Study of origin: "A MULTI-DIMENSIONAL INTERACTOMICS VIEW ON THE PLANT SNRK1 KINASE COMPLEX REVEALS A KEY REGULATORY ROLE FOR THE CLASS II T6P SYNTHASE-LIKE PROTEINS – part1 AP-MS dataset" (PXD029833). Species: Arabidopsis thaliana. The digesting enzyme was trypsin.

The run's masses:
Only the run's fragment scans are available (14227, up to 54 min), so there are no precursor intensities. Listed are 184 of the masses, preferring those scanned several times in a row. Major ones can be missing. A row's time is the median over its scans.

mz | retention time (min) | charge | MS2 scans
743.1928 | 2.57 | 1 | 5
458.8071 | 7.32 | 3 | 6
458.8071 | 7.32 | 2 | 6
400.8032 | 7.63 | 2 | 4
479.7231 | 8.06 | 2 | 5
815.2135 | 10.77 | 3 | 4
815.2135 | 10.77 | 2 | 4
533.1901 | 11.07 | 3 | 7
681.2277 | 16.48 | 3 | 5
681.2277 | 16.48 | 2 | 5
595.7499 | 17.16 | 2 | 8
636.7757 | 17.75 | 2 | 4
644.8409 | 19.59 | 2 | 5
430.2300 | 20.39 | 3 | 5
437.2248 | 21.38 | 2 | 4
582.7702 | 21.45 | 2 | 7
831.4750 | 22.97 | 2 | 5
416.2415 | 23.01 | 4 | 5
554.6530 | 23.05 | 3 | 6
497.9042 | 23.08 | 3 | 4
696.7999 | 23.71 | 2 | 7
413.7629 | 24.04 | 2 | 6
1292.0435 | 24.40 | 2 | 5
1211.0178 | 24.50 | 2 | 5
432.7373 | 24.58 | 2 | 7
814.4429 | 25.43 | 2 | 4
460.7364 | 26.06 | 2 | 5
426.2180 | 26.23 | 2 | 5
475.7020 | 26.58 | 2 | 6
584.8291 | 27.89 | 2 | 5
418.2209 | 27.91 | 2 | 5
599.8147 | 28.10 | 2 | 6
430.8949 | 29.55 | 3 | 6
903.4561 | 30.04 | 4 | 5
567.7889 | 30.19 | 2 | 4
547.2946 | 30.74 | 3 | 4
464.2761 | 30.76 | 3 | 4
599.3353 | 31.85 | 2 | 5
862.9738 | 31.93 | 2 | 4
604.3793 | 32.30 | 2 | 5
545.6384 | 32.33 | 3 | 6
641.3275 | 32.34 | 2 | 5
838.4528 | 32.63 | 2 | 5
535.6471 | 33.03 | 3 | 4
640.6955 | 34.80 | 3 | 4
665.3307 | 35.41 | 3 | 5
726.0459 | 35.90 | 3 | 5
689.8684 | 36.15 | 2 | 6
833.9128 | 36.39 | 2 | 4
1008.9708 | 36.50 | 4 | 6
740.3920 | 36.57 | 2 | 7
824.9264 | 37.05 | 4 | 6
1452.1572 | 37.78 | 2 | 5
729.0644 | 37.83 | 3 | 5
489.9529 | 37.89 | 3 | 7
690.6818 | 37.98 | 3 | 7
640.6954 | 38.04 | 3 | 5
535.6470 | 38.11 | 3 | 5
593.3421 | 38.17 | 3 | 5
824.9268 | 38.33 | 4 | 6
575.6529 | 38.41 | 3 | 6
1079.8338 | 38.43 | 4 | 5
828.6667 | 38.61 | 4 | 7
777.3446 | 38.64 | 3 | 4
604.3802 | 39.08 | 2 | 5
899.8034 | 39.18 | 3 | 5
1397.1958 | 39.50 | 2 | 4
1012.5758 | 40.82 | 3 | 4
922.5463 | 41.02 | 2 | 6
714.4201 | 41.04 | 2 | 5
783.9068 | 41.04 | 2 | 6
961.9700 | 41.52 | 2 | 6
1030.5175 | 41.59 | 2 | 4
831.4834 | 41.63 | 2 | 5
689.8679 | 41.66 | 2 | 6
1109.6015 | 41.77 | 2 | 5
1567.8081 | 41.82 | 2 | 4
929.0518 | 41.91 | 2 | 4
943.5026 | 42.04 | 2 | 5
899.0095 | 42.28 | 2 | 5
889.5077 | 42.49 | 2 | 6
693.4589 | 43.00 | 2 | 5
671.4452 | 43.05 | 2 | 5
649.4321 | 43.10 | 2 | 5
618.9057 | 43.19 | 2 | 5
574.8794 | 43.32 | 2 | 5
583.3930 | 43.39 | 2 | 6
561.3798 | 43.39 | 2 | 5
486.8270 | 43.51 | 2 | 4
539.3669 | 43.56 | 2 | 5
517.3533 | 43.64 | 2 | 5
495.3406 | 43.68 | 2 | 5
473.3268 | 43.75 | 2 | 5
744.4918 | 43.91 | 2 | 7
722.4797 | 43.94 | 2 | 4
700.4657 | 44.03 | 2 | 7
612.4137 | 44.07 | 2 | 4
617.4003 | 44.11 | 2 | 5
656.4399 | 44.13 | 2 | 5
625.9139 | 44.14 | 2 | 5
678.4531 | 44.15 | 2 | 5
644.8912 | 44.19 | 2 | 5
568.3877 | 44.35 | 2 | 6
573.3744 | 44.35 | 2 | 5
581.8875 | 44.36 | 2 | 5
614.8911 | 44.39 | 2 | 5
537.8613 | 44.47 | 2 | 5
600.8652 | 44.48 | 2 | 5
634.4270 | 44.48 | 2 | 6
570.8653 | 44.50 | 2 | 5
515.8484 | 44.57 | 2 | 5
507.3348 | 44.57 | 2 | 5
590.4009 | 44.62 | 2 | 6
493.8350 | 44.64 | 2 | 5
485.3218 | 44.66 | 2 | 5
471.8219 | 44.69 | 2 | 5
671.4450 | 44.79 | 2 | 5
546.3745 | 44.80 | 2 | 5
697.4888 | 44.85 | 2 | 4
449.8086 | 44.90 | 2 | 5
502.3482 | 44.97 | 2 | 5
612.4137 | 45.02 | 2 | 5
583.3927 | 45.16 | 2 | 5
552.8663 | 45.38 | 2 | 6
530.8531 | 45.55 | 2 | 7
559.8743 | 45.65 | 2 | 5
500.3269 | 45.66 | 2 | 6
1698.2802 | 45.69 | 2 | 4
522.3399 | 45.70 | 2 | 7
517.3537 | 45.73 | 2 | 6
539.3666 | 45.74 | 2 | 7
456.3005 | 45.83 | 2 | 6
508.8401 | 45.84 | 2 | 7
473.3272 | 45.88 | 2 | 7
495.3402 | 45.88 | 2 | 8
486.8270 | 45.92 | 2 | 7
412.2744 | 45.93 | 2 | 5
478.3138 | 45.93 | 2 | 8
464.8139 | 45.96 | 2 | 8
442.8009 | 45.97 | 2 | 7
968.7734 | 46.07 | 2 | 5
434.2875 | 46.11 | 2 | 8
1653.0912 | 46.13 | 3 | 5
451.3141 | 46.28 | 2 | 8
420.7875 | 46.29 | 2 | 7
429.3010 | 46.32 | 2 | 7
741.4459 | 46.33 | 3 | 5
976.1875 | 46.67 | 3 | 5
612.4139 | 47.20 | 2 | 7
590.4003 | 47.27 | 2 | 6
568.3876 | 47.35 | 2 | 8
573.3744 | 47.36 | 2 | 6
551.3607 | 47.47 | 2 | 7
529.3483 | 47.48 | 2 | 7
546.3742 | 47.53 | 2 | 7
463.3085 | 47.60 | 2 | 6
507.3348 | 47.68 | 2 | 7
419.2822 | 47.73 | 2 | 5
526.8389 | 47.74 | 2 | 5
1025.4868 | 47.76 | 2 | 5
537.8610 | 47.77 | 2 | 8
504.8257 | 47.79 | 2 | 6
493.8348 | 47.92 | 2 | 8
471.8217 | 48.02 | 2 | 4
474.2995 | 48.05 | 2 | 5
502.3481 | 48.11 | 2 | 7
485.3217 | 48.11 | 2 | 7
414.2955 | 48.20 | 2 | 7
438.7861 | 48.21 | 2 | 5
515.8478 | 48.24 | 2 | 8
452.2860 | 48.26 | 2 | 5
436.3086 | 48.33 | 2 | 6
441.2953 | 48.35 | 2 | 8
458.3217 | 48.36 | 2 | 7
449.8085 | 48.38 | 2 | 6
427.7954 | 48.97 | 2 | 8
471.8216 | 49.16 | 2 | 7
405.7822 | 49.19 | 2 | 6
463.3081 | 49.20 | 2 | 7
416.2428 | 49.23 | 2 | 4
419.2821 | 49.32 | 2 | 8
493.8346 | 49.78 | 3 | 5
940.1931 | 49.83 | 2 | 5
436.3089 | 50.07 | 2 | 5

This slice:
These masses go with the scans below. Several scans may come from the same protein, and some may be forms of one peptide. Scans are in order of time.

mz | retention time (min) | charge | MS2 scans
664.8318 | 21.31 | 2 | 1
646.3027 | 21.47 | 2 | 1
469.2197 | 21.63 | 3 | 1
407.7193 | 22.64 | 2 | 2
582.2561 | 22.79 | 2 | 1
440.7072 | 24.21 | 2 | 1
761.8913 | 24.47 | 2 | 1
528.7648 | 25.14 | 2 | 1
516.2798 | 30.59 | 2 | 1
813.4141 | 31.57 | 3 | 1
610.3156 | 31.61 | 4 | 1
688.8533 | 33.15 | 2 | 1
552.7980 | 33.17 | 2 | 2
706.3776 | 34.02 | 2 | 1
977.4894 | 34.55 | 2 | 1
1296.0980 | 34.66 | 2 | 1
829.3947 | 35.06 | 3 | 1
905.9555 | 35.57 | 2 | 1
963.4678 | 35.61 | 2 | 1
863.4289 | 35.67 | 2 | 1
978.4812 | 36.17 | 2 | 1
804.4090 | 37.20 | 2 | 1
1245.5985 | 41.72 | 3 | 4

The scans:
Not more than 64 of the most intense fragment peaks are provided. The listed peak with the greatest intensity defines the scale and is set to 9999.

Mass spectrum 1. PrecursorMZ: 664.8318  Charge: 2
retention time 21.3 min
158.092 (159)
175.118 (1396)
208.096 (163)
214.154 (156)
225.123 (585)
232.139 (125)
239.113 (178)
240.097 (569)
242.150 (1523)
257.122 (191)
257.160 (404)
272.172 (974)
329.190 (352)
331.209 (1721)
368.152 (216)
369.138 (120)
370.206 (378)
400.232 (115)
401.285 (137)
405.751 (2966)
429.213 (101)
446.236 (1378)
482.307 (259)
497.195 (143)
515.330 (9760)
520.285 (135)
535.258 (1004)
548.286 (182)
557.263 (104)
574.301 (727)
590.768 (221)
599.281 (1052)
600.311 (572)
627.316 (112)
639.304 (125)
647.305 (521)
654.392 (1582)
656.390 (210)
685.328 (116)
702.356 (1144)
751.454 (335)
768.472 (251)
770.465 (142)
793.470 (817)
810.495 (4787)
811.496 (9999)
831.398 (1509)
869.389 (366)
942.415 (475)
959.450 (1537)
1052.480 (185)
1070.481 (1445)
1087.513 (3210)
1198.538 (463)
Potential peptides:
1. LQQQEQQN[+0.9840]GVR, confident, 99%
Protein: Probable transcription factor PosF21 (POSF21, Q04088)
Peaks accounted for: 175.118 [y1]; 331.209 [y3]; 446.236 [y4]; 574.301 [y5]; 702.356 [y6]; 831.398 [y7]; 959.450 [y8]; 1087.513 [y9]; 242.150 [b2]; 370.206 [b3]; 627.316 [b5]; 158.092 [y1-NH3]; 257.160 [y2-NH3]; 429.213 [y4-NH3]; 557.263 [y5-NH3]; 685.328 [y6-NH3]; 942.415 [y8-NH3]; 1070.481 [y9-NH3]; 535.258 [y9-H2O^2]; 1198.538 [y10-NH3]; 599.281 [y10-H2O^2]; 225.123 [b2-NH3]; 214.154 [a2]

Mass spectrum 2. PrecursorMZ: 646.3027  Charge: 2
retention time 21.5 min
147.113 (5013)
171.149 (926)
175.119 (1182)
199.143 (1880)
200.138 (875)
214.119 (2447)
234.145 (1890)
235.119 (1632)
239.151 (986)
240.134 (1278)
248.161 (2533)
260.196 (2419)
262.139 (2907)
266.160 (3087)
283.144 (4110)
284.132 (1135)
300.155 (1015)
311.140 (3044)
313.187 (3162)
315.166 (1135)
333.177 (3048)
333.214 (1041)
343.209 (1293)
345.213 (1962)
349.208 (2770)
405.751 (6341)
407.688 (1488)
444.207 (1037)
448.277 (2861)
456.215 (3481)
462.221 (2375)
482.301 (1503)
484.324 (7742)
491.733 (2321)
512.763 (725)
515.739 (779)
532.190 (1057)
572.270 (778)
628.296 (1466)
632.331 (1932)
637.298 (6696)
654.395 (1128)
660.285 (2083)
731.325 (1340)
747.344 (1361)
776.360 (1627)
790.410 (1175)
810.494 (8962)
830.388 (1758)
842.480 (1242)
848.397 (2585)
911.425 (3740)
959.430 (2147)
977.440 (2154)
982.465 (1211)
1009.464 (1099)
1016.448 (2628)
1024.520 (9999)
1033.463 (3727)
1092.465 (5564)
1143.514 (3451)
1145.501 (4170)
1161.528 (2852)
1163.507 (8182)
Potential peptides:
1. KADETDAVEADK, confident, 99%
Protein: CBF1-interacting co-repressor CIR N-terminal domain-containing protein (AN1_LOCUS10939, A0A654F1U4)
Peaks accounted for: 147.113 [y1]; 262.139 [y2]; 333.177 [y3]; 462.221 [y4]; 632.331 [y6]; 747.344 [y7]; 848.397 [y8]; 977.440 [y9]; 1092.465 [y10]; 1163.507 [y11]; 200.138 [b2]; 315.166 [b3]; 444.207 [b4]; 660.285 [b6]; 731.325 [b7]; 830.388 [b8]; 959.430 [b9]; 515.739 [b10^2]; 1145.501 [b11]; 637.298 [parent-H2O^2]; 300.155 [internal AVE]

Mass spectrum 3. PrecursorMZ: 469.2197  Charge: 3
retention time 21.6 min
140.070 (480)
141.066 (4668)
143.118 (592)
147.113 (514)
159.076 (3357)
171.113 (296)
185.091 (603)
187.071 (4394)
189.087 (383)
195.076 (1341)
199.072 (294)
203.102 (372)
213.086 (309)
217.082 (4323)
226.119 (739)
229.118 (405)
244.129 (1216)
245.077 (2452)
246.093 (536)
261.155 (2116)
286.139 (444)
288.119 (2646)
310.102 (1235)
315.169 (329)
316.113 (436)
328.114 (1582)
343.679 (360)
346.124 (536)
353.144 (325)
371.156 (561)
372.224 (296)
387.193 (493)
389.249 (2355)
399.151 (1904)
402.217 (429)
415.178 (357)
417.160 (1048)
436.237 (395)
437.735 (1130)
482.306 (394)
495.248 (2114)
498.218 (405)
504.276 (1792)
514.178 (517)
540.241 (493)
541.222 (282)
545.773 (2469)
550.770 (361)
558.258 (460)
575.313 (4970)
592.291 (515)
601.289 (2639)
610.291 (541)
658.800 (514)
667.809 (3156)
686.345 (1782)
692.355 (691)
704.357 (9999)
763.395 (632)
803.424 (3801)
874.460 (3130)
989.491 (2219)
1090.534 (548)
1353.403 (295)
Potential peptides:
1. ADETDAVEADKNK, confident, 99%
Protein: CBF1-interacting co-repressor CIR N-terminal domain-containing protein (AN1_LOCUS10939, A0A654F1U4)
Peaks accounted for: 147.113 [y1]; 261.155 [y2]; 389.249 [y3]; 504.276 [y4]; 575.313 [y5]; 704.357 [y6]; 803.424 [y7]; 402.217 [y7^2]; 874.460 [y8]; 437.735 [y8^2]; 989.491 [y9]; 495.248 [y9^2]; 1090.534 [y10]; 545.773 [y10^2]; 610.291 [y11^2]; 667.809 [y12^2]; 187.071 [b2]; 316.113 [b3]; 417.160 [b4]; 244.129 [y2-NH3]; 372.224 [y3-NH3]; 686.345 [y6-H2O]; 343.679 [y6-H2O^2]; 601.289 [y11-H2O^2]; 658.800 [y12-H2O^2]; 399.151 [b4-H2O]; 514.178 [b5-H2O]; 159.076 [a2]; 288.119 [a3]; 143.118 [internal AV-CO]; 171.113 [internal AV]; 189.087 [internal TD-CO]; 199.072 [internal TD-H2O]; 217.082 [internal TD]; 229.118 [internal VE]; 245.077 [internal DE]; 286.139 [internal DAV]; 328.114 [internal DET-H2O]; 346.124 [internal DET]

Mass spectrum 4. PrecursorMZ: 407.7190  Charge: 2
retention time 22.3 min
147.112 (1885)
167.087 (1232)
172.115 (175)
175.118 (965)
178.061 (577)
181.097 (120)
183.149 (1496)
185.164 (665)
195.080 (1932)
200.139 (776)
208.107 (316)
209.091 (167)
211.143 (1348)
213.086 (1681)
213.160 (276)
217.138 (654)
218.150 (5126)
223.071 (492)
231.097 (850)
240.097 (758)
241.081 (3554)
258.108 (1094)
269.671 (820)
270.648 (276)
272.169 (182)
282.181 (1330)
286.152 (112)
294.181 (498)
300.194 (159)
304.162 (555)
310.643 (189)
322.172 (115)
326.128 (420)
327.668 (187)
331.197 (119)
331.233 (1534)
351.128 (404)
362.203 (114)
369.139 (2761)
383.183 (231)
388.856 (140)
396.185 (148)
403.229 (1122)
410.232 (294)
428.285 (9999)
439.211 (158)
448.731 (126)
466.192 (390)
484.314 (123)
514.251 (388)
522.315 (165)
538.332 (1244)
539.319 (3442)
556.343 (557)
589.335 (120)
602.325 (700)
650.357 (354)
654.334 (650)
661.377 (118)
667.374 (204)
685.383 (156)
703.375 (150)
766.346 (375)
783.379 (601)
Potential peptides:
1. EEQPLAK, confident, 99%
Protein: CBF1-interacting co-repressor CIR N-terminal domain-containing protein (AN1_LOCUS10939, A0A654F1U4)
Peaks accounted for: 147.112 [y1]; 218.150 [y2]; 331.233 [y3]; 428.285 [y4]; 556.343 [y5]; 685.383 [y6]; 200.139 [y2-H2O]; 539.319 [y5-NH3]; 667.374 [y6-H2O]; 241.081 [b2-H2O]; 369.139 [b3-H2O]; 466.192 [b4-H2O]; 231.097 [a2]; 183.149 [internal PL-CO]; 211.143 [internal PL]; 240.097 [internal EQ-H2O]; 258.108 [internal EQ]; 282.181 [internal PLA]

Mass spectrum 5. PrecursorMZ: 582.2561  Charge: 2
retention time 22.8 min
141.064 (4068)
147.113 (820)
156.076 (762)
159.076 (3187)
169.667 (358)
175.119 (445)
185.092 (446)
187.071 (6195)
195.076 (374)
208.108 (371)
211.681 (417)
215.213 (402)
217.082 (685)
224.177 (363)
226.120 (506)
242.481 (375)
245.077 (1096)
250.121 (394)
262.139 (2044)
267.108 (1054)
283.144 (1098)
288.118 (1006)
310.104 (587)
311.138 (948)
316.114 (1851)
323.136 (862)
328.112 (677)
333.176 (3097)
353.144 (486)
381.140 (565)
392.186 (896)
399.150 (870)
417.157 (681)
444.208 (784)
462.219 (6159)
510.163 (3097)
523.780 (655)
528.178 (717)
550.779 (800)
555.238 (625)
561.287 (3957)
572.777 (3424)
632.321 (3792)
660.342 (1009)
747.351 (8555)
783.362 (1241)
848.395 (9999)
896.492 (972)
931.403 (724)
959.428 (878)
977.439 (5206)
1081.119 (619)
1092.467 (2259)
Against scan 2, the neutral mass is about 128.09 Da lighter. Shared peaks include scan 2's y2, y3, y4, y6, y7, y8, y9 and y10. Moved by the same mass: scan 2's b3 to 187.071 (b2 here), b4 to 316.114 (b3 here).
Potential peptides:
1. ADETDAVEADK, confident, 99%
Protein: CBF1-interacting co-repressor CIR N-terminal domain-containing protein (AN1_LOCUS10939, A0A654F1U4)
Peaks accounted for: 147.113 [y1]; 262.139 [y2]; 333.176 [y3]; 462.219 [y4]; 561.287 [y5]; 632.321 [y6]; 747.351 [y7]; 848.395 [y8]; 977.439 [y9]; 1092.467 [y10]; 187.071 [b2]; 316.114 [b3]; 417.157 [b4]; 444.208 [y4-H2O]; 959.428 [y9-H2O]; 399.150 [b4-H2O]; 159.076 [a2]; 288.118 [a3]; 217.082 [internal TD]; 245.077 [internal DE]

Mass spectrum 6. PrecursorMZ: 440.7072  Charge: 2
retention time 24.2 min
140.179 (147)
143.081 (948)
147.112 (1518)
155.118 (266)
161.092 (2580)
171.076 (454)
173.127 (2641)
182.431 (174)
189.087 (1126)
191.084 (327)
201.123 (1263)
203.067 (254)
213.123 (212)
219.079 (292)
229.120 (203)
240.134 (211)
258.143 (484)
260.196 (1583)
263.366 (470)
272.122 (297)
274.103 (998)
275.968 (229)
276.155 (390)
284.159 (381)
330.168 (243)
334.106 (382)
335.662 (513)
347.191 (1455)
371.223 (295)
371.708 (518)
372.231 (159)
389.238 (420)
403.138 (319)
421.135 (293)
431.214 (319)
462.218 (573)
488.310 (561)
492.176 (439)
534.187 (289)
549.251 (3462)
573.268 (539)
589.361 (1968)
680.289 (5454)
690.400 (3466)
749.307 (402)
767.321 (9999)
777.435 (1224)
Potential peptides:
1. LSMSDAEK, confident, 99%
Protein: Probable alpha,alpha-trehalose-phosphate synthase [UDP-forming] 7 (TPS7, Q9LMI0)
Peaks accounted for: 147.112 [y1]; 276.155 [y2]; 347.191 [y3]; 462.218 [y4]; 549.251 [y5]; 680.289 [y6]; 767.321 [y7]; 201.123 [b2]; 258.143 [y2-H2O]; 330.168 [y3-NH3]; 749.307 [y7-H2O]; 173.127 [a2]; 191.084 [internal SM-CO]; 203.067 [internal SD]; 219.079 [internal SM]; 274.103 [internal SDA]; 334.106 [internal MSD]; 421.135 [internal SMSD]

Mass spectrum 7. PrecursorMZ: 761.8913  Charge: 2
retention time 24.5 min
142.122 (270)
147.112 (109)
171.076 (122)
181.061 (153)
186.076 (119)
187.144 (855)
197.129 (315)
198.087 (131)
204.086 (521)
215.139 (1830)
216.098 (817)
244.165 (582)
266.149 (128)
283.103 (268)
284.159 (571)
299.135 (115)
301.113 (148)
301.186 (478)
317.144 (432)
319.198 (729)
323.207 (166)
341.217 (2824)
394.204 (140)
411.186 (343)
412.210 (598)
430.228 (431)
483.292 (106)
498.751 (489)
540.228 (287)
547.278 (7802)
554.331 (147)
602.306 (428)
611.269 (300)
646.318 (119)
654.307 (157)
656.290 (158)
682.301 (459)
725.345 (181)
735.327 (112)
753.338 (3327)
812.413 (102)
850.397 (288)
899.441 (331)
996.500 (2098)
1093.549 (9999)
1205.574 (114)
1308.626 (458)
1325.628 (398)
Potential peptides:
1. LTSQPPSEEAAAPPK, confident, 99%
Protein: Clathrin light chain 2 (CLC2, O04209)
Peaks accounted for: 147.112 [y1]; 244.165 [y2]; 341.217 [y3]; 483.292 [y5]; 554.331 [y6]; 812.413 [y8]; 899.441 [y9]; 996.500 [y10]; 498.751 [y10^2]; 1093.549 [y11]; 547.278 [y11^2]; 215.139 [b2]; 430.228 [b4]; 323.207 [y3-H2O]; 602.306 [y12-H2O^2]; 197.129 [b2-H2O]; 284.159 [b3-H2O]; 187.144 [a2]; 198.087 [internal SQ-H2O]; 216.098 [internal SQ]; 266.149 [internal APP]; 299.135 [internal TSQ-H2O]; 317.144 [internal TSQ]; 411.186 [internal PPSE]; 540.228 [internal PPSEE]; 611.269 [internal PPSEEA]

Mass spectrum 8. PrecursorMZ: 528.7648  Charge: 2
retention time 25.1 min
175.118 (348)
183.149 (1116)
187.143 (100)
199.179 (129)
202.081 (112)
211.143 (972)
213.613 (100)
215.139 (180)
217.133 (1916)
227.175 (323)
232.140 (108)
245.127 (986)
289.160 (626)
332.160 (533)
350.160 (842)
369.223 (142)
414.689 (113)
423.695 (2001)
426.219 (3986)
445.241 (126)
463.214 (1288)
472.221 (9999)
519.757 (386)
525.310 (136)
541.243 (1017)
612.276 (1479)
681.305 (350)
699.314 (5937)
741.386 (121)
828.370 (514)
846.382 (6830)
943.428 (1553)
Potential peptides:
1. LPFSADHGGR, confident, 99%
Protein: Probable alpha,alpha-trehalose-phosphate synthase [UDP-forming] 7 (TPS7, Q9LMI0)
Peaks accounted for: 175.118 [y1]; 232.140 [y2]; 289.160 [y3]; 426.219 [y4]; 541.243 [y5]; 612.276 [y6]; 699.314 [y7]; 350.160 [y7^2]; 846.382 [y8]; 423.695 [y8^2]; 943.428 [y9]; 472.221 [y9^2]; 211.143 [b2]; 445.241 [b4]; 681.305 [y7-H2O]; 828.370 [y8-H2O]; 414.689 [y8-H2O^2]; 463.214 [y9-H2O^2]; 183.149 [a2]; 519.757 [parent-H2O^2]; 217.133 [internal PF-CO]; 245.127 [internal PF]; 332.160 [internal PFS]

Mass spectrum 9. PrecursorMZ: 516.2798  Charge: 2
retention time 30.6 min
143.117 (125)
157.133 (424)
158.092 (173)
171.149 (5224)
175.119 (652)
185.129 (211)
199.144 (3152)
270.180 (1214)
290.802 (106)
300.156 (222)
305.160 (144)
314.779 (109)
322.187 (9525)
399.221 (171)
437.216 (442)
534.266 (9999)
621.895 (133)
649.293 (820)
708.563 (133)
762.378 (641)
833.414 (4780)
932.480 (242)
Potential peptides:
1. VVALDPN[+0.9840]FR, confident, 99%
Protein: Probable alpha,alpha-trehalose-phosphate synthase [UDP-forming] 7 (TPS7, Q9LMI0) (or a close relative)
Peaks accounted for: 175.119 [y1]; 322.187 [y2]; 437.216 [y3]; 534.266 [y4]; 649.293 [y5]; 762.378 [y6]; 833.414 [y7]; 932.480 [y8]; 199.144 [b2]; 270.180 [b3]; 158.092 [y1-NH3]; 305.160 [y2-NH3]; 171.149 [a2]; 157.133 [internal AL-CO]; 185.129 [internal AL]; 300.156 [internal ALD]; 399.221 [internal VALD]

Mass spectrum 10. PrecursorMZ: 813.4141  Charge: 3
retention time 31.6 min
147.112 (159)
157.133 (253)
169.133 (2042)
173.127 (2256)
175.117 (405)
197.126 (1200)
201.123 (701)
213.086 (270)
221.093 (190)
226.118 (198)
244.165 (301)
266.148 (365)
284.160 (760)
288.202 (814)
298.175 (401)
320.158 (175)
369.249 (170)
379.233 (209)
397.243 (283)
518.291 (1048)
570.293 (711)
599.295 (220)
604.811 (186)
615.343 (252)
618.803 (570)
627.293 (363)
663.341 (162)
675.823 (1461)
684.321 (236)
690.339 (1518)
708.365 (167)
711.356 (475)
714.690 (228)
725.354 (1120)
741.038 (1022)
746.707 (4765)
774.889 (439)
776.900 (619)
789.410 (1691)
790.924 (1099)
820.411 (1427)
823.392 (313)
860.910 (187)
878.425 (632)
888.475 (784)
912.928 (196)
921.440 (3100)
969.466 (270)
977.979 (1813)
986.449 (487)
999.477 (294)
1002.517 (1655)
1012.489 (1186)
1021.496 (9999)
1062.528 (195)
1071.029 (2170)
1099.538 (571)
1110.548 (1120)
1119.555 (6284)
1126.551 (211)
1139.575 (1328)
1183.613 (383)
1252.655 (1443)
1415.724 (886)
Potential peptides:
1. SLPVSLSDSHYLHNVVGDTEIR, confident, 99%
Protein: Mediator of RNA polymerase II transcription subunit 19a (MED19A, Q9FMP0)
Peaks accounted for: 175.117 [y1]; 288.202 [y2]; 518.291 [y4]; 690.339 [y6]; 789.410 [y7]; 888.475 [y8]; 1002.517 [y9]; 1139.575 [y10]; 570.293 [y10^2]; 1252.655 [y11]; 1415.724 [y12]; 708.365 [y12^2]; 776.900 [y13^2]; 820.411 [y14^2]; 921.440 [y16^2]; 977.979 [y17^2]; 1021.496 [y18^2]; 1071.029 [y19^2]; 1119.555 [y20^2]; 746.707 [y20^3]; 201.123 [b2]; 298.175 [b3]; 397.243 [b4]; 912.928 [y16-NH3^2]; 969.466 [y17-NH3^2]; 1012.489 [y18-H2O^2]; 1110.548 [y20-H2O^2]; 379.233 [b4-H2O]; 173.127 [a2]; 369.249 [a4]; 169.133 [internal PV-CO]; 197.126 [internal PV]; 266.148 [internal PVS-H2O]; 284.160 [internal PVS]

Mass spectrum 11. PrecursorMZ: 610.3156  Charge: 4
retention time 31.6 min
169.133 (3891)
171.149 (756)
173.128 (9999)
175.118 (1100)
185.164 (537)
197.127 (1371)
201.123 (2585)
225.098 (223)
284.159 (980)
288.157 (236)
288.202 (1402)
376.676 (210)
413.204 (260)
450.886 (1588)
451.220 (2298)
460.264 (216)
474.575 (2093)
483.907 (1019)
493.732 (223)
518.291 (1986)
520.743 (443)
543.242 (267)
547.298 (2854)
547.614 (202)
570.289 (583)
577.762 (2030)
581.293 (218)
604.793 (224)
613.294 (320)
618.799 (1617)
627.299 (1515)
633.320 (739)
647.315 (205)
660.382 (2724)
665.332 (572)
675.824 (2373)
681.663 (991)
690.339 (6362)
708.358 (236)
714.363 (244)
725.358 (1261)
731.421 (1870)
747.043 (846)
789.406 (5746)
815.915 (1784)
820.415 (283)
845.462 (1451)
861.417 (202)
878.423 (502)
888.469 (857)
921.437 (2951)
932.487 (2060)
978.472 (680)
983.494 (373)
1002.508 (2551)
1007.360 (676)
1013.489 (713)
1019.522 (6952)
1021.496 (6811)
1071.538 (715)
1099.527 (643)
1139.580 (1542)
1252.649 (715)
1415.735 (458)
Same neutral mass as scan 10, at another charge and at about the same time. Recurring here: scan 10's y10, y10^2, y11, y12, y12^2, y14^2, y16^2 and y18^2.
Potential peptides:
1. SLPVSLSDSHYLHNVVGDTEIR, confident, 99%
Protein: Mediator of RNA polymerase II transcription subunit 19a (MED19A, Q9FMP0)
Peaks accounted for: 175.118 [y1]; 288.202 [y2]; 518.291 [y4]; 633.320 [y5]; 690.339 [y6]; 789.406 [y7]; 888.469 [y8]; 1002.508 [y9]; 1139.580 [y10]; 570.289 [y10^2]; 1252.649 [y11]; 1415.735 [y12]; 708.358 [y12^2]; 820.415 [y14^2]; 921.437 [y16^2]; 1021.496 [y18^2]; 714.363 [y19^3]; 201.123 [b2]; 173.128 [a2]; 169.133 [internal PV-CO]; 197.127 [internal PV]; 225.098 [internal SH]; 284.159 [internal PVS]

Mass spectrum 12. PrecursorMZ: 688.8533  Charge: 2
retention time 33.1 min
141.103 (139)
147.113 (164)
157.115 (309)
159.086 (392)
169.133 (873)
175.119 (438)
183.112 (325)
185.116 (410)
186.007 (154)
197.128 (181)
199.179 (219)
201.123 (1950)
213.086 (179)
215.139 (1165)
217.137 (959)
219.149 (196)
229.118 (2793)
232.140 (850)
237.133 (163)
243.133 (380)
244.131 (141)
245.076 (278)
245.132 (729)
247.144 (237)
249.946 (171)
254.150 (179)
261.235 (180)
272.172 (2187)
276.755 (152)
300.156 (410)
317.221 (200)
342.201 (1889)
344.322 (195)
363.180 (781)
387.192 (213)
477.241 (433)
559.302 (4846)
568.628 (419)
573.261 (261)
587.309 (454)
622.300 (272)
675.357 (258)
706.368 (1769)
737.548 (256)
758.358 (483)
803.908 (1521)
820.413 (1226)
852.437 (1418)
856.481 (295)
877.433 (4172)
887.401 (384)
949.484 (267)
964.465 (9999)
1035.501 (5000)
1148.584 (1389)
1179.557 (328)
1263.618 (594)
Potential peptides:
1. LDLASGNFPVMGR, confident, 99%
Protein: Probable alpha,alpha-trehalose-phosphate synthase [UDP-forming] 7 (TPS7, Q9LMI0)
Peaks accounted for: 175.119 [y1]; 232.140 [y2]; 363.180 [y3]; 559.302 [y5]; 706.368 [y6]; 820.413 [y7]; 877.433 [y8]; 964.465 [y9]; 1035.501 [y10]; 1148.584 [y11]; 1263.618 [y12]; 229.118 [b2]; 342.201 [b3]; 201.123 [a2]; 169.133 [internal PV-CO]; 197.128 [internal PV]; 300.156 [internal DLA]

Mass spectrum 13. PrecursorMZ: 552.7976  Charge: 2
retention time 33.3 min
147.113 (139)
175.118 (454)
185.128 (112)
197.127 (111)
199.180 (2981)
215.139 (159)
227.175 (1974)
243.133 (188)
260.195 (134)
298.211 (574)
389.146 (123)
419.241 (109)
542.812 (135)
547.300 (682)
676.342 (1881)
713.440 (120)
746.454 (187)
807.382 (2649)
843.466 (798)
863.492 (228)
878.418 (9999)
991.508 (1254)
Potential peptides:
1. LLAMEQMLR, confident, 99%
Protein: Probable alpha,alpha-trehalose-phosphate synthase [UDP-forming] 7 (TPS7, Q9LMI0)
Peaks accounted for: 175.118 [y1]; 419.241 [y3]; 547.300 [y4]; 676.342 [y5]; 807.382 [y6]; 878.418 [y7]; 991.508 [y8]; 227.175 [b2]; 298.211 [b3]; 199.180 [a2]; 185.128 [internal LA]; 389.146 [internal MEQ]

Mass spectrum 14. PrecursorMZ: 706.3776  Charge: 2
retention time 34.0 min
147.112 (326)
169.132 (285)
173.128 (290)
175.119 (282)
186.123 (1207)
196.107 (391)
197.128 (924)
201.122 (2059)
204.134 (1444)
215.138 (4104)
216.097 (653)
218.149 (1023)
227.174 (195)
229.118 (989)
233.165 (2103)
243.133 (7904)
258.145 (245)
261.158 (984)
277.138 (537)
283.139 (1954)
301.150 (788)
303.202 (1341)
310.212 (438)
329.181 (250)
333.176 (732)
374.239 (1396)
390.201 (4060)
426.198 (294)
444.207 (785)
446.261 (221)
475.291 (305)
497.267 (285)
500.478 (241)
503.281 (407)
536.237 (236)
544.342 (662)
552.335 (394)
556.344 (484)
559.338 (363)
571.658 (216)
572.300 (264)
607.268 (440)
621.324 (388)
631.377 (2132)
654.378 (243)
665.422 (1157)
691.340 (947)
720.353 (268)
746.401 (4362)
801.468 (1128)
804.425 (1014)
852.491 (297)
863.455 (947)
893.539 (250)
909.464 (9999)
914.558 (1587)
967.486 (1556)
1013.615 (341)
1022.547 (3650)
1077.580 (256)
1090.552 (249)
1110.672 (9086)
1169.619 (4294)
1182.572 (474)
Potential peptides:
1. LEFLYDSGLAVGK, confident, 99%
Protein: CBF1-interacting co-repressor CIR N-terminal domain-containing protein (AN1_LOCUS10939, A0A654F1U4)
Peaks accounted for: 147.112 [y1]; 204.134 [y2]; 303.202 [y3]; 374.239 [y4]; 544.342 [y6]; 631.377 [y7]; 746.401 [y8]; 909.464 [y9]; 1022.547 [y10]; 1169.619 [y11]; 243.133 [b2]; 390.201 [b3]; 503.281 [b4]; 186.123 [y2-H2O]; 215.138 [a2]; 475.291 [a4]; 233.165 [internal FL-CO]; 258.145 [internal SGL]; 261.158 [internal FL]; 329.181 [internal SGLA]

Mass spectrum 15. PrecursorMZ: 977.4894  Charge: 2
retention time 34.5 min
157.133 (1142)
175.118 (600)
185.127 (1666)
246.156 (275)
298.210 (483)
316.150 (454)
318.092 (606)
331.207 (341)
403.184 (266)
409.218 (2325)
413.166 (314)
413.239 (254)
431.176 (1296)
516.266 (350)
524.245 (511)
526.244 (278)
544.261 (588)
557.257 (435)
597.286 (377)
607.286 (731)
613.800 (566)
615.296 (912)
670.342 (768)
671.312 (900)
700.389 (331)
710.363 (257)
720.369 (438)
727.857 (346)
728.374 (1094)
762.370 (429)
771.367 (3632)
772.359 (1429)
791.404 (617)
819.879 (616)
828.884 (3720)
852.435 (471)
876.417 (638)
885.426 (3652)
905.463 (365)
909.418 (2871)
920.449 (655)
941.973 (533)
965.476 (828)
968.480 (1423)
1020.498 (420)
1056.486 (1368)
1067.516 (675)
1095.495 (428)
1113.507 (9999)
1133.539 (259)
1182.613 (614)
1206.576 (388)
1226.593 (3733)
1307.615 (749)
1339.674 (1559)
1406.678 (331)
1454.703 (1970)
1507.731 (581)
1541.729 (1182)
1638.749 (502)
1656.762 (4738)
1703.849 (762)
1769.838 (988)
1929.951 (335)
Potential peptides:
1. ALLN[+0.9840]SDLIGFHTFDYAR, confident, 99%
Protein: Probable alpha,alpha-trehalose-phosphate synthase [UDP-forming] 7 (TPS7, Q9LMI0) (or a close relative)
Peaks accounted for: 175.118 [y1]; 246.156 [y2]; 409.218 [y3]; 524.245 [y4]; 671.312 [y5]; 772.359 [y6]; 909.418 [y7]; 1056.486 [y8]; 1113.507 [y9]; 557.257 [y9^2]; 1226.593 [y10]; 613.800 [y10^2]; 1339.674 [y11]; 670.342 [y11^2]; 1454.703 [y12]; 727.857 [y12^2]; 1541.729 [y13]; 771.367 [y13^2]; 1656.762 [y14]; 828.884 [y14^2]; 1769.838 [y15]; 885.426 [y15^2]; 941.973 [y16^2]; 185.127 [b2]; 298.210 [b3]; 413.239 [b4]; 615.296 [b6]; 728.374 [b7]; 1182.613 [b11]; 1095.495 [y9-H2O]; 762.370 [y13-H2O^2]; 1638.749 [y14-H2O]; 819.879 [y14-H2O^2]; 876.417 [y15-H2O^2]; 597.286 [b6-H2O]; 710.363 [b7-H2O]; 157.133 [a2]; 700.389 [a7]; 968.480 [parent-H2O^2]; 316.150 [internal LN[+0.9840]S]; 318.092 [internal N[+0.9840]SD]; 431.176 [internal LN[+0.9840]SD]

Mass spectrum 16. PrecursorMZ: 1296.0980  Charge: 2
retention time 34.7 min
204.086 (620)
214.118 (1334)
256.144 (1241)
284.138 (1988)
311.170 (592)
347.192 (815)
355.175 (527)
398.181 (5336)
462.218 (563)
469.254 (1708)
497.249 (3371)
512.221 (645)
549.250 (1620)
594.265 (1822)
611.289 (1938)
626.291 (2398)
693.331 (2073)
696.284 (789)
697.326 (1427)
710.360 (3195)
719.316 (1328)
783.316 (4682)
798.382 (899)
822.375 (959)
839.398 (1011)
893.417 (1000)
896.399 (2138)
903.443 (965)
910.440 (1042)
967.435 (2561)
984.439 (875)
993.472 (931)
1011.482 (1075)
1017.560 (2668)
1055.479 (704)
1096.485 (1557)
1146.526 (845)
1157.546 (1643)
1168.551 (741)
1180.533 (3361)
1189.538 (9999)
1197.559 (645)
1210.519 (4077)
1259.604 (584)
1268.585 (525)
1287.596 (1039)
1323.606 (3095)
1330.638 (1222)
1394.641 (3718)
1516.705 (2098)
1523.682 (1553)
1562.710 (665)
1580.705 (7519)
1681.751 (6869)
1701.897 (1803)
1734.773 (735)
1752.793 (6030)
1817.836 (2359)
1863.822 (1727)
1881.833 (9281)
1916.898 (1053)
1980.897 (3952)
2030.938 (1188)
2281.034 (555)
Against scan 6, the neutral mass is about 1710.78 Da heavier. Shared peaks include that scan's y3, y4 and y5.
Potential peptides:
1. VNPWNVEATGEALNEALSM[+15.9949]SDAEK, confident, 99%
Protein: Probable alpha,alpha-trehalose-phosphate synthase [UDP-forming] 7 (TPS7, Q9LMI0)
Peaks accounted for: 347.192 [y3]; 462.218 [y4]; 549.250 [y5]; 696.284 [y6]; 783.316 [y7]; 896.399 [y8]; 967.435 [y9]; 1096.485 [y10]; 1210.519 [y11]; 1323.606 [y12]; 1394.641 [y13]; 1523.682 [y14]; 1580.705 [y15]; 1681.751 [y16]; 1752.793 [y17]; 1881.833 [y18]; 1980.897 [y19]; 2281.034 [y21]; 1189.538 [y22^2]; 214.118 [b2]; 311.170 [b3]; 497.249 [b4]; 611.289 [b5]; 710.360 [b6]; 839.398 [b7]; 910.440 [b8]; 1011.482 [b9]; 1197.559 [b11]; 1268.585 [b12]; 719.316 [y7-CH4SO]; 903.443 [y9-CH4SO]; 1146.526 [y11-CH4SO]; 1259.604 [y12-CH4SO]; 1330.638 [y13-CH4SO]; 1516.705 [y15-CH4SO]; 1734.773 [y17-H2O]; 1817.836 [y18-CH4SO]; 1863.822 [y18-H2O]; 1916.898 [y19-CH4SO]; 2030.938 [y20-CH4SO]; 1157.546 [y22-CH4SO^2]; 594.265 [b5-NH3]; 693.331 [b6-NH3]; 822.375 [b7-NH3]; 893.417 [b8-NH3]; 993.472 [b9-H2O]; 1180.533 [b11-NH3]; 469.254 [a4]; 256.144 [internal PW-CO]; 284.138 [internal PW]; 398.181 [internal NPW]; 512.221 [internal NPWN]; 626.291 [internal PWNVE]; 697.326 [internal PWNVEA]

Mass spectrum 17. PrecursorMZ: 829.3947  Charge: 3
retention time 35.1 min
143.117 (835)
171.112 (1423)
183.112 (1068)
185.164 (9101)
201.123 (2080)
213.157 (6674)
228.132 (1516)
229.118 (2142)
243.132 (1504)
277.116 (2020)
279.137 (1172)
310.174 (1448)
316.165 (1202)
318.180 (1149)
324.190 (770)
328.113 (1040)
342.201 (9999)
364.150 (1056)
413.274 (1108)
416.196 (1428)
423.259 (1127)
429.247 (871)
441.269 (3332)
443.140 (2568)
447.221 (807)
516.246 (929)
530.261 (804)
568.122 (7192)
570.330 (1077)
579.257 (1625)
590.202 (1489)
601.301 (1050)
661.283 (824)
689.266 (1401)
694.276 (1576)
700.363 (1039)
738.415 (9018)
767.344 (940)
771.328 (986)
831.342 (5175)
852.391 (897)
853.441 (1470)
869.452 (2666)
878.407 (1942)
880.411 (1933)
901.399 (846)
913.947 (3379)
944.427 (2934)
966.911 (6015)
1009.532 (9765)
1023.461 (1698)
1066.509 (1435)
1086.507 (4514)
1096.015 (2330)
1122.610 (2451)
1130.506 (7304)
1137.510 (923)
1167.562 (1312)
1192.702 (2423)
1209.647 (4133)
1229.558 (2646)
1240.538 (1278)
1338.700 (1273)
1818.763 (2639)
Potential peptides:
1. VIEVINPDDDFVWIHDYHLM[+15.9949], confident, 99%
Protein: Probable alpha,alpha-trehalose-phosphate synthase [UDP-forming] 7 (TPS7, Q9LMI0)
Peaks accounted for: 279.137 [y2]; 416.196 [y3]; 579.257 [y4]; 694.276 [y5]; 831.342 [y6]; 944.427 [y7]; 1130.506 [y8]; 1229.558 [y9]; 1818.763 [y14]; 966.911 [y15^2]; 1023.461 [y16^2]; 1137.510 [y18^2]; 213.157 [b2]; 342.201 [b3]; 441.269 [b4]; 767.344 [y6-CH4SO]; 1066.509 [y8-CH4SO]; 324.190 [b3-H2O]; 423.259 [b4-H2O]; 1096.015 [b18-NH3^2]; 185.164 [a2]; 413.274 [a4]; 201.123 [internal EV-CO]; 228.132 [internal IN]; 229.118 [internal EV]; 243.132 [internal IE]; 328.113 [internal PDD]; 443.140 [internal PDDD]

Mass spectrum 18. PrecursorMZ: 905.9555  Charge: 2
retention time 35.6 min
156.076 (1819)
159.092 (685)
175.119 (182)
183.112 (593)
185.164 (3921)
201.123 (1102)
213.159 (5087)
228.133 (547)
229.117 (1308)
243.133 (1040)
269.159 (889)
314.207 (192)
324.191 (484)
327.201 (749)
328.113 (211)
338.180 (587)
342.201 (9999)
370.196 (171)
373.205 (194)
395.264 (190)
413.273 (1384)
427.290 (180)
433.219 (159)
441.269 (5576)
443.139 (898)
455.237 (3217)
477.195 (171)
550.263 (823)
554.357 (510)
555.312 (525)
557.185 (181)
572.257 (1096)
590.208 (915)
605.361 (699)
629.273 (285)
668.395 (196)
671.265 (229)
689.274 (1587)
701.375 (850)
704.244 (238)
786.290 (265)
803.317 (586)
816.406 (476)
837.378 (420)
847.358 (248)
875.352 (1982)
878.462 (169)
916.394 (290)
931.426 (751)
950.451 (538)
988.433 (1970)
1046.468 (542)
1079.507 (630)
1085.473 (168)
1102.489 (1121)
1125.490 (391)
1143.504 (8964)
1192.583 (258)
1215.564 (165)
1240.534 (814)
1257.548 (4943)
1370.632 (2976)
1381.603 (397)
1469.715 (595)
Against scan 17, this peptide measures about 675.27 Da lighter. The peaks in common include that scan's b2, b3 and b4. Shifted by that mass, divided by the ion's charge: scan 17's y6 to 156.076 (y1 here), y7 to 269.159 (y2 here), y8 to 455.237 (y3 here), y14 to 1143.504 (y9 here), y15^2 to 629.273 (y10^2 here).
Potential peptides:
1. VIEVINPDDDFVWIH, confident, 99%
Protein: Probable alpha,alpha-trehalose-phosphate synthase [UDP-forming] 7 (TPS7, Q9LMI0)
Peaks accounted for: 156.076 [y1]; 269.159 [y2]; 455.237 [y3]; 701.375 [y5]; 816.406 [y6]; 931.426 [y7]; 1143.504 [y9]; 572.257 [y9^2]; 1257.548 [y10]; 629.273 [y10^2]; 1370.632 [y11]; 213.159 [b2]; 342.201 [b3]; 441.269 [b4]; 554.357 [b5]; 668.395 [b6]; 1125.490 [y9-H2O]; 324.191 [b3-H2O]; 185.164 [a2]; 314.207 [a3]; 413.273 [a4]; 201.123 [internal EV-CO]; 228.133 [internal IN]; 229.117 [internal EV]; 243.133 [internal IE]; 327.201 [internal VIN]; 328.113 [internal PDD]; 433.219 [internal FVW]; 443.139 [internal PDDD]; 477.195 [internal DDFV]; 590.208 [internal PDDDF]; 689.274 [internal PDDDFV]; 159.092 [immonium W]

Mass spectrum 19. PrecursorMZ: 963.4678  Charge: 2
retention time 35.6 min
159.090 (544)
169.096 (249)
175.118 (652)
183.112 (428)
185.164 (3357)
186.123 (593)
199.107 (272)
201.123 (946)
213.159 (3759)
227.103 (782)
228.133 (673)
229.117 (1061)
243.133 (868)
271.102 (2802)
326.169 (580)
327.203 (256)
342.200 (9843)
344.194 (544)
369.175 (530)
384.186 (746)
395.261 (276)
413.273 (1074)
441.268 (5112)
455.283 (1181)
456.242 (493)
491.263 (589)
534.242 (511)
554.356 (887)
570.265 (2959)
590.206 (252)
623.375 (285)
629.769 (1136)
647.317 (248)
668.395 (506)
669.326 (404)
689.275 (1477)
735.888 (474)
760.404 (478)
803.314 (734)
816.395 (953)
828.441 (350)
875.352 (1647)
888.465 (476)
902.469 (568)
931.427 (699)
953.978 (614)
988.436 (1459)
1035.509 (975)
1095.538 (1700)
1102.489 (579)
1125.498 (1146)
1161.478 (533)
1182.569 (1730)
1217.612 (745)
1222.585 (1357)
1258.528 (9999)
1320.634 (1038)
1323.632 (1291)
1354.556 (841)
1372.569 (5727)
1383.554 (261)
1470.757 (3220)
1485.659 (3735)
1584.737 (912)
Relative to scan 18, the neutral mass is about 115.02 Da heavier. Recurring here: scan 18's b2, b3, b4, b5 and b6. Moved by the same mass: scan 18's y1 to 271.102 (y2 here), y2 to 384.186 (y3 here), y3 to 570.265 (y4 here), y5 to 816.395 (y6 here), y6 to 931.427 (y7 here).
Potential peptides:
1. VIEVINPDDDFVWIHD, confident, 99%
Protein: Probable alpha,alpha-trehalose-phosphate synthase [UDP-forming] 7 (TPS7, Q9LMI0)
Peaks accounted for: 271.102 [y2]; 384.186 [y3]; 570.265 [y4]; 669.326 [y5]; 816.395 [y6]; 931.427 [y7]; 1161.478 [y9]; 1258.528 [y10]; 629.769 [y10^2]; 1372.569 [y11]; 1485.659 [y12]; 1584.737 [y13]; 213.159 [b2]; 342.200 [b3]; 441.268 [b4]; 554.356 [b5]; 668.395 [b6]; 1354.556 [y11-H2O]; 185.164 [a2]; 413.273 [a4]; 201.123 [internal EV-CO]; 228.133 [internal IN]; 229.117 [internal EV]; 243.133 [internal IE]; 327.203 [internal VIN]; 455.283 [internal IEVI]; 456.242 [internal EVIN]; 590.206 [internal PDDDF]; 689.275 [internal PDDDFV]; 159.090 [immonium W]

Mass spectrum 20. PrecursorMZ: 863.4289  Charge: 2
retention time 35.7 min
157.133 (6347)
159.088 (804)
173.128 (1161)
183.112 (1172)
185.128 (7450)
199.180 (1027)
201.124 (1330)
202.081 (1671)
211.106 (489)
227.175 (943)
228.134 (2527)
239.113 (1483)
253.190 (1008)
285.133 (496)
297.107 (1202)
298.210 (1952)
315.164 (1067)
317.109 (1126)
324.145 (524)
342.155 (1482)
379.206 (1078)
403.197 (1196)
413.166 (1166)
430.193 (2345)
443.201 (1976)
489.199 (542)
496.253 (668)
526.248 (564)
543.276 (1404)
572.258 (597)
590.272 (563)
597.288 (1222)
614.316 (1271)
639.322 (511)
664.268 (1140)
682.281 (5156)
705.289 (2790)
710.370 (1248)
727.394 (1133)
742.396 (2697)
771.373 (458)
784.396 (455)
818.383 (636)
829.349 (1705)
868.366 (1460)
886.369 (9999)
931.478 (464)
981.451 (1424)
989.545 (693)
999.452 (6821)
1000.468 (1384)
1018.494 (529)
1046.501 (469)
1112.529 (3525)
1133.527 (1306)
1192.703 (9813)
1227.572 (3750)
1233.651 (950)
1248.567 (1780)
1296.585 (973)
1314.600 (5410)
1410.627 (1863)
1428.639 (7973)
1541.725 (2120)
Compared with scan 15, this peptide measures about 228.12 Da lighter. The peaks in common include scan 15's b2 and b3. Shifted by that mass, divided by the ion's charge: that scan's y14 to 1428.639 (y12 here), y15 to 1541.725 (y13 here), y15^2 to 771.373 (y13^2 here).
Potential peptides:
1. ALLNSDLIGFHTFDY, confident, 99%
Protein: Probable alpha,alpha-trehalose-phosphate synthase [UDP-forming] 7 (TPS7, Q9LMI0) (or a close relative)
Peaks accounted for: 297.107 [y2]; 682.281 [y5]; 829.349 [y6]; 886.369 [y7]; 999.452 [y8]; 1112.529 [y9]; 1227.572 [y10]; 1314.600 [y11]; 1428.639 [y12]; 1541.725 [y13]; 771.373 [y13^2]; 185.128 [b2]; 298.210 [b3]; 614.316 [b6]; 727.394 [b7]; 664.268 [y5-H2O]; 868.366 [y7-H2O]; 981.451 [y8-H2O]; 1296.585 [y11-H2O]; 1410.627 [y12-H2O]; 597.288 [b6-NH3]; 710.370 [b7-NH3]; 157.133 [a2]; 199.180 [internal LL-CO]; 202.081 [internal NS]; 227.175 [internal LL]; 228.134 [internal LN]; 239.113 [internal HT]; 285.133 [internal FH]; 315.164 [internal LNS]; 317.109 [internal NSD]; 342.155 [internal GFH]; 430.193 [internal LNSD]; 443.201 [internal GFHT]

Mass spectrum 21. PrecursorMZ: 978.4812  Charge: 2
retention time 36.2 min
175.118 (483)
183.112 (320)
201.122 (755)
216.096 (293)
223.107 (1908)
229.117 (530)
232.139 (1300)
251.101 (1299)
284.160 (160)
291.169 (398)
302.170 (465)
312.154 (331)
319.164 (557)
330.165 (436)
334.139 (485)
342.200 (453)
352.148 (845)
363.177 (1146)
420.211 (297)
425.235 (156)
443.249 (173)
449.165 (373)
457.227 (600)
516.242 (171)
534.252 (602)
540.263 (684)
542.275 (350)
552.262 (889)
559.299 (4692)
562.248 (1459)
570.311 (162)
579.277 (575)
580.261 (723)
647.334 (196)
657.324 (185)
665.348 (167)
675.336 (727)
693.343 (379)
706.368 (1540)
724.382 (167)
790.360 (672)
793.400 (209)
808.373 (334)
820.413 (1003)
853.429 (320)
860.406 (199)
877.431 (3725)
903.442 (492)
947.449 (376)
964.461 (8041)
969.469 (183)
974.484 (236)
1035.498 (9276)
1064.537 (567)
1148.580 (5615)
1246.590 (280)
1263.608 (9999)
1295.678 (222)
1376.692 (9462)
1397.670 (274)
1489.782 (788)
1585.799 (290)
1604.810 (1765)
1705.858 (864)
Against scan 12, the neutral mass is about 579.26 Da heavier. Shared peaks include scan 12's y5, y6, y7, y8, y9, y10, y11 and y12. Moved by the same mass: scan 12's b2 to 808.373 (b7 here).
Potential peptides:
1. SYTN[+0.9840]LLDLASGNFPVMGR, confident, 99%
Protein: Probable alpha,alpha-trehalose-phosphate synthase [UDP-forming] 7 (TPS7, Q9LMI0)
Peaks accounted for: 175.118 [y1]; 232.139 [y2]; 363.177 [y3]; 559.299 [y5]; 706.368 [y6]; 820.413 [y7]; 877.431 [y8]; 964.461 [y9]; 1035.498 [y10]; 1148.580 [y11]; 1263.608 [y12]; 1376.692 [y13]; 1489.782 [y14]; 1604.810 [y15]; 1705.858 [y16]; 853.429 [y16^2]; 251.101 [b2]; 352.148 [b3]; 580.261 [b5]; 693.343 [b6]; 808.373 [b7]; 542.275 [y5-NH3]; 860.406 [y8-NH3]; 1246.590 [y12-NH3]; 334.139 [b3-H2O]; 449.165 [b4-H2O]; 562.248 [b5-H2O]; 675.336 [b6-H2O]; 790.360 [b7-H2O]; 903.442 [b8-H2O]; 974.484 [b9-H2O]; 223.107 [a2]; 552.262 [a5]; 665.348 [a6]; 969.469 [parent-H2O^2]; 201.122 [internal N[+0.9840]L-CO]; 216.096 [internal ASG]; 229.117 [internal N[+0.9840]L]; 312.154 [internal TN[+0.9840]L-H2O]; 330.165 [internal TN[+0.9840]L]; 342.200 [internal N[+0.9840]LL]; 443.249 [internal TN[+0.9840]LL]; 457.227 [internal N[+0.9840]LLD]

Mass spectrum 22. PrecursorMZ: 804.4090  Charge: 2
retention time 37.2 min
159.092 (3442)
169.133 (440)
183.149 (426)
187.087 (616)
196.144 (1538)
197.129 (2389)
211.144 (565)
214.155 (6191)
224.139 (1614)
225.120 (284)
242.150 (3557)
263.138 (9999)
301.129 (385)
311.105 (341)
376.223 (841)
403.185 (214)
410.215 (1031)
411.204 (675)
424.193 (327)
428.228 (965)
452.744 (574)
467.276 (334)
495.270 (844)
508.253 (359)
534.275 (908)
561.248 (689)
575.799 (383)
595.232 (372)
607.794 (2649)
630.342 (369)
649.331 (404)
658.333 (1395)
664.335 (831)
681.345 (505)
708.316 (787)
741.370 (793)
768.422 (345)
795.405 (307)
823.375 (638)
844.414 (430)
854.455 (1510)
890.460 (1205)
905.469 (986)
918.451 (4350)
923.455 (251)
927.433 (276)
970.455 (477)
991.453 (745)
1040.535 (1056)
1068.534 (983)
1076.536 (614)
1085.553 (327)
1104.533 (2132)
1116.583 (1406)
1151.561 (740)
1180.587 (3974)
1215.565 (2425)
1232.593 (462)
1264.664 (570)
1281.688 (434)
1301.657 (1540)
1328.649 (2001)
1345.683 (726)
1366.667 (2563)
Potential peptides:
1. QIWPLFHYM[+15.9949]LPF, confident, 99%
Protein: Probable alpha,alpha-trehalose-phosphate synthase [UDP-forming] 7 (TPS7, Q9LMI0)
Peaks accounted for: 263.138 [y2]; 376.223 [y3]; 823.375 [y6]; 970.455 [y7]; 1180.587 [y9]; 1366.667 [y10]; 242.150 [b2]; 428.228 [b3]; 1085.553 [b8]; 1232.593 [b9]; 1345.683 [b10]; 1116.583 [y9-CH4SO]; 224.139 [b2-H2O]; 225.120 [b2-NH3]; 410.215 [b3-H2O]; 411.204 [b3-NH3]; 508.253 [b4-NH3]; 905.469 [b7-NH3]; 452.744 [b7-H2O^2]; 1068.534 [b8-NH3]; 534.275 [b8-H2O^2]; 1215.565 [b9-NH3]; 607.794 [b9-H2O^2]; 1328.649 [b10-NH3]; 664.335 [b10-H2O^2]; 214.155 [a2]; 795.405 [parent-H2O^2]; 183.149 [internal PL-CO]; 211.144 [internal PL]; 301.129 [internal HY]; 311.105 [internal YM[+15.9949]]; 424.193 [internal YM[+15.9949]L]; 495.270 [internal PLFH]; 561.248 [internal HYM[+15.9949]L]; 595.232 [internal FHYM[+15.9949]]; 658.333 [internal PLFHY]; 159.092 [immonium W]

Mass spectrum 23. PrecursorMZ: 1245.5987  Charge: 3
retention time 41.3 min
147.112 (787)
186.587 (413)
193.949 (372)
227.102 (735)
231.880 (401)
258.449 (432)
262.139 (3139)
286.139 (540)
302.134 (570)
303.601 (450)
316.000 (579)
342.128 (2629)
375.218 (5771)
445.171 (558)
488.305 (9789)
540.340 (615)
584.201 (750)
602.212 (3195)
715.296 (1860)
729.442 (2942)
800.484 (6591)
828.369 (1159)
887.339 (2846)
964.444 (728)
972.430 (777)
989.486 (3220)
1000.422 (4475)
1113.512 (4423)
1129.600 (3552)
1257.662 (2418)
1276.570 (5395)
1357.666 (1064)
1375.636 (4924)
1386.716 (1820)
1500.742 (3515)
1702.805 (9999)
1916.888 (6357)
Potential peptides:
1. DGLPEDMEILYVGSLSVDVDSNEQDDVAQILLDK, confident, 99%
Protein: Probable alpha,alpha-trehalose-phosphate synthase [UDP-forming] 7 (TPS7, Q9LMI0)
Peaks accounted for: 147.112 [y1]; 262.139 [y2]; 375.218 [y3]; 488.305 [y4]; 729.442 [y6]; 800.484 [y7]; 1129.600 [y10]; 1257.662 [y11]; 1386.716 [y12]; 1500.742 [y13]; 1702.805 [y15]; 1916.888 [y17]; 286.139 [b3]; 887.339 [b8]; 1000.422 [b9]; 1113.512 [b10]; 1276.570 [b11]; 1375.636 [b12]; 972.430 [a9]; 227.102 [internal PE]; 302.134 [internal SVD]; 342.128 [internal PED]; 602.212 [internal PEDME]; 715.296 [internal PEDMEI]

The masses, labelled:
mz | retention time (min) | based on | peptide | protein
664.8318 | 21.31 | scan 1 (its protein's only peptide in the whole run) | LQQQEQQN[+0.9840]GVR | POSF21 (rests on one peptide)
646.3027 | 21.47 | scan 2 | KADETDAVEADK | CBF1-interacting co-repressor CIR N-terminal domain-containing protein (A0A654F1U4)
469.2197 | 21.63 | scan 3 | ADETDAVEADKNK | CBF1-interacting co-repressor CIR N-terminal domain-containing protein (A0A654F1U4)
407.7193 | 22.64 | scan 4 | EEQPLAK | CBF1-interacting co-repressor CIR N-terminal domain-containing protein (A0A654F1U4)
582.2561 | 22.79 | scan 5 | ADETDAVEADK | CBF1-interacting co-repressor CIR N-terminal domain-containing protein (A0A654F1U4)
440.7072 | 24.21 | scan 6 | LSMSDAEK | TPS7
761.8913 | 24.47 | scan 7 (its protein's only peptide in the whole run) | LTSQPPSEEAAAPPK | CLC2 (rests on one peptide)
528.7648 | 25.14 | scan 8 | LPFSADHGGR | TPS7
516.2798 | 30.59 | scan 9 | VVALDPN[+0.9840]FR | TPS7 (or a close relative)
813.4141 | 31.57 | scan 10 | SLPVSLSDSHYLHNVVGDTEIR | MED19A
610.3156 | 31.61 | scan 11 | SLPVSLSDSHYLHNVVGDTEIR | MED19A
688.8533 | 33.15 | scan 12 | LDLASGNFPVMGR | TPS7
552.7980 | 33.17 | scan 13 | LLAMEQMLR | TPS7
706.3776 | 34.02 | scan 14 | LEFLYDSGLAVGK | CBF1-interacting co-repressor CIR N-terminal domain-containing protein (A0A654F1U4)
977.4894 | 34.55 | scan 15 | ALLN[+0.9840]SDLIGFHTFDYAR | TPS7 (or a close relative)
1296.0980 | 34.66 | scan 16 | VNPWNVEATGEALNEALSM[+15.9949]SDAEK | TPS7
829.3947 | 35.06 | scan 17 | VIEVINPDDDFVWIHDYHLM[+15.9949] | TPS7
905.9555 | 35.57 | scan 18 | VIEVINPDDDFVWIH | TPS7
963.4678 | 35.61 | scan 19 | VIEVINPDDDFVWIHD | TPS7
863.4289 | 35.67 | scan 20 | ALLNSDLIGFHTFDY | TPS7 (or a close relative)
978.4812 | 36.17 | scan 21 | SYTN[+0.9840]LLDLASGNFPVMGR | TPS7
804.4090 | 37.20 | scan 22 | QIWPLFHYM[+15.9949]LPF | TPS7
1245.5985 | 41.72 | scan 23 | DGLPEDMEILYVGSLSVDVDSNEQDDVAQILLDK | TPS7

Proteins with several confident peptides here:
- Scans 2, 3, 4, 5 and 14: 5 peptides of CBF1-interacting co-repressor CIR N-terminal domain-containing protein (AN1_LOCUS10939, A0A654F1U4). These scans cover residues 68-80, 93-99 and 430-443 of its 493 residues.
- Scans 6, 8, 9, 12, 13, 15, 16, 17, 18, 19, 20, 21, 22 and 23: 14 peptides of Probable alpha,alpha-trehalose-phosphate synthase [UDP-forming] 7 (TPS7, Q9LMI0). These scans cover residues 5-22, 94-127, 151-169, 189-208, 249-265, 351-359, 488-511 and 561-569 of its 851 residues. 3 of the peptides could also come from a close relative.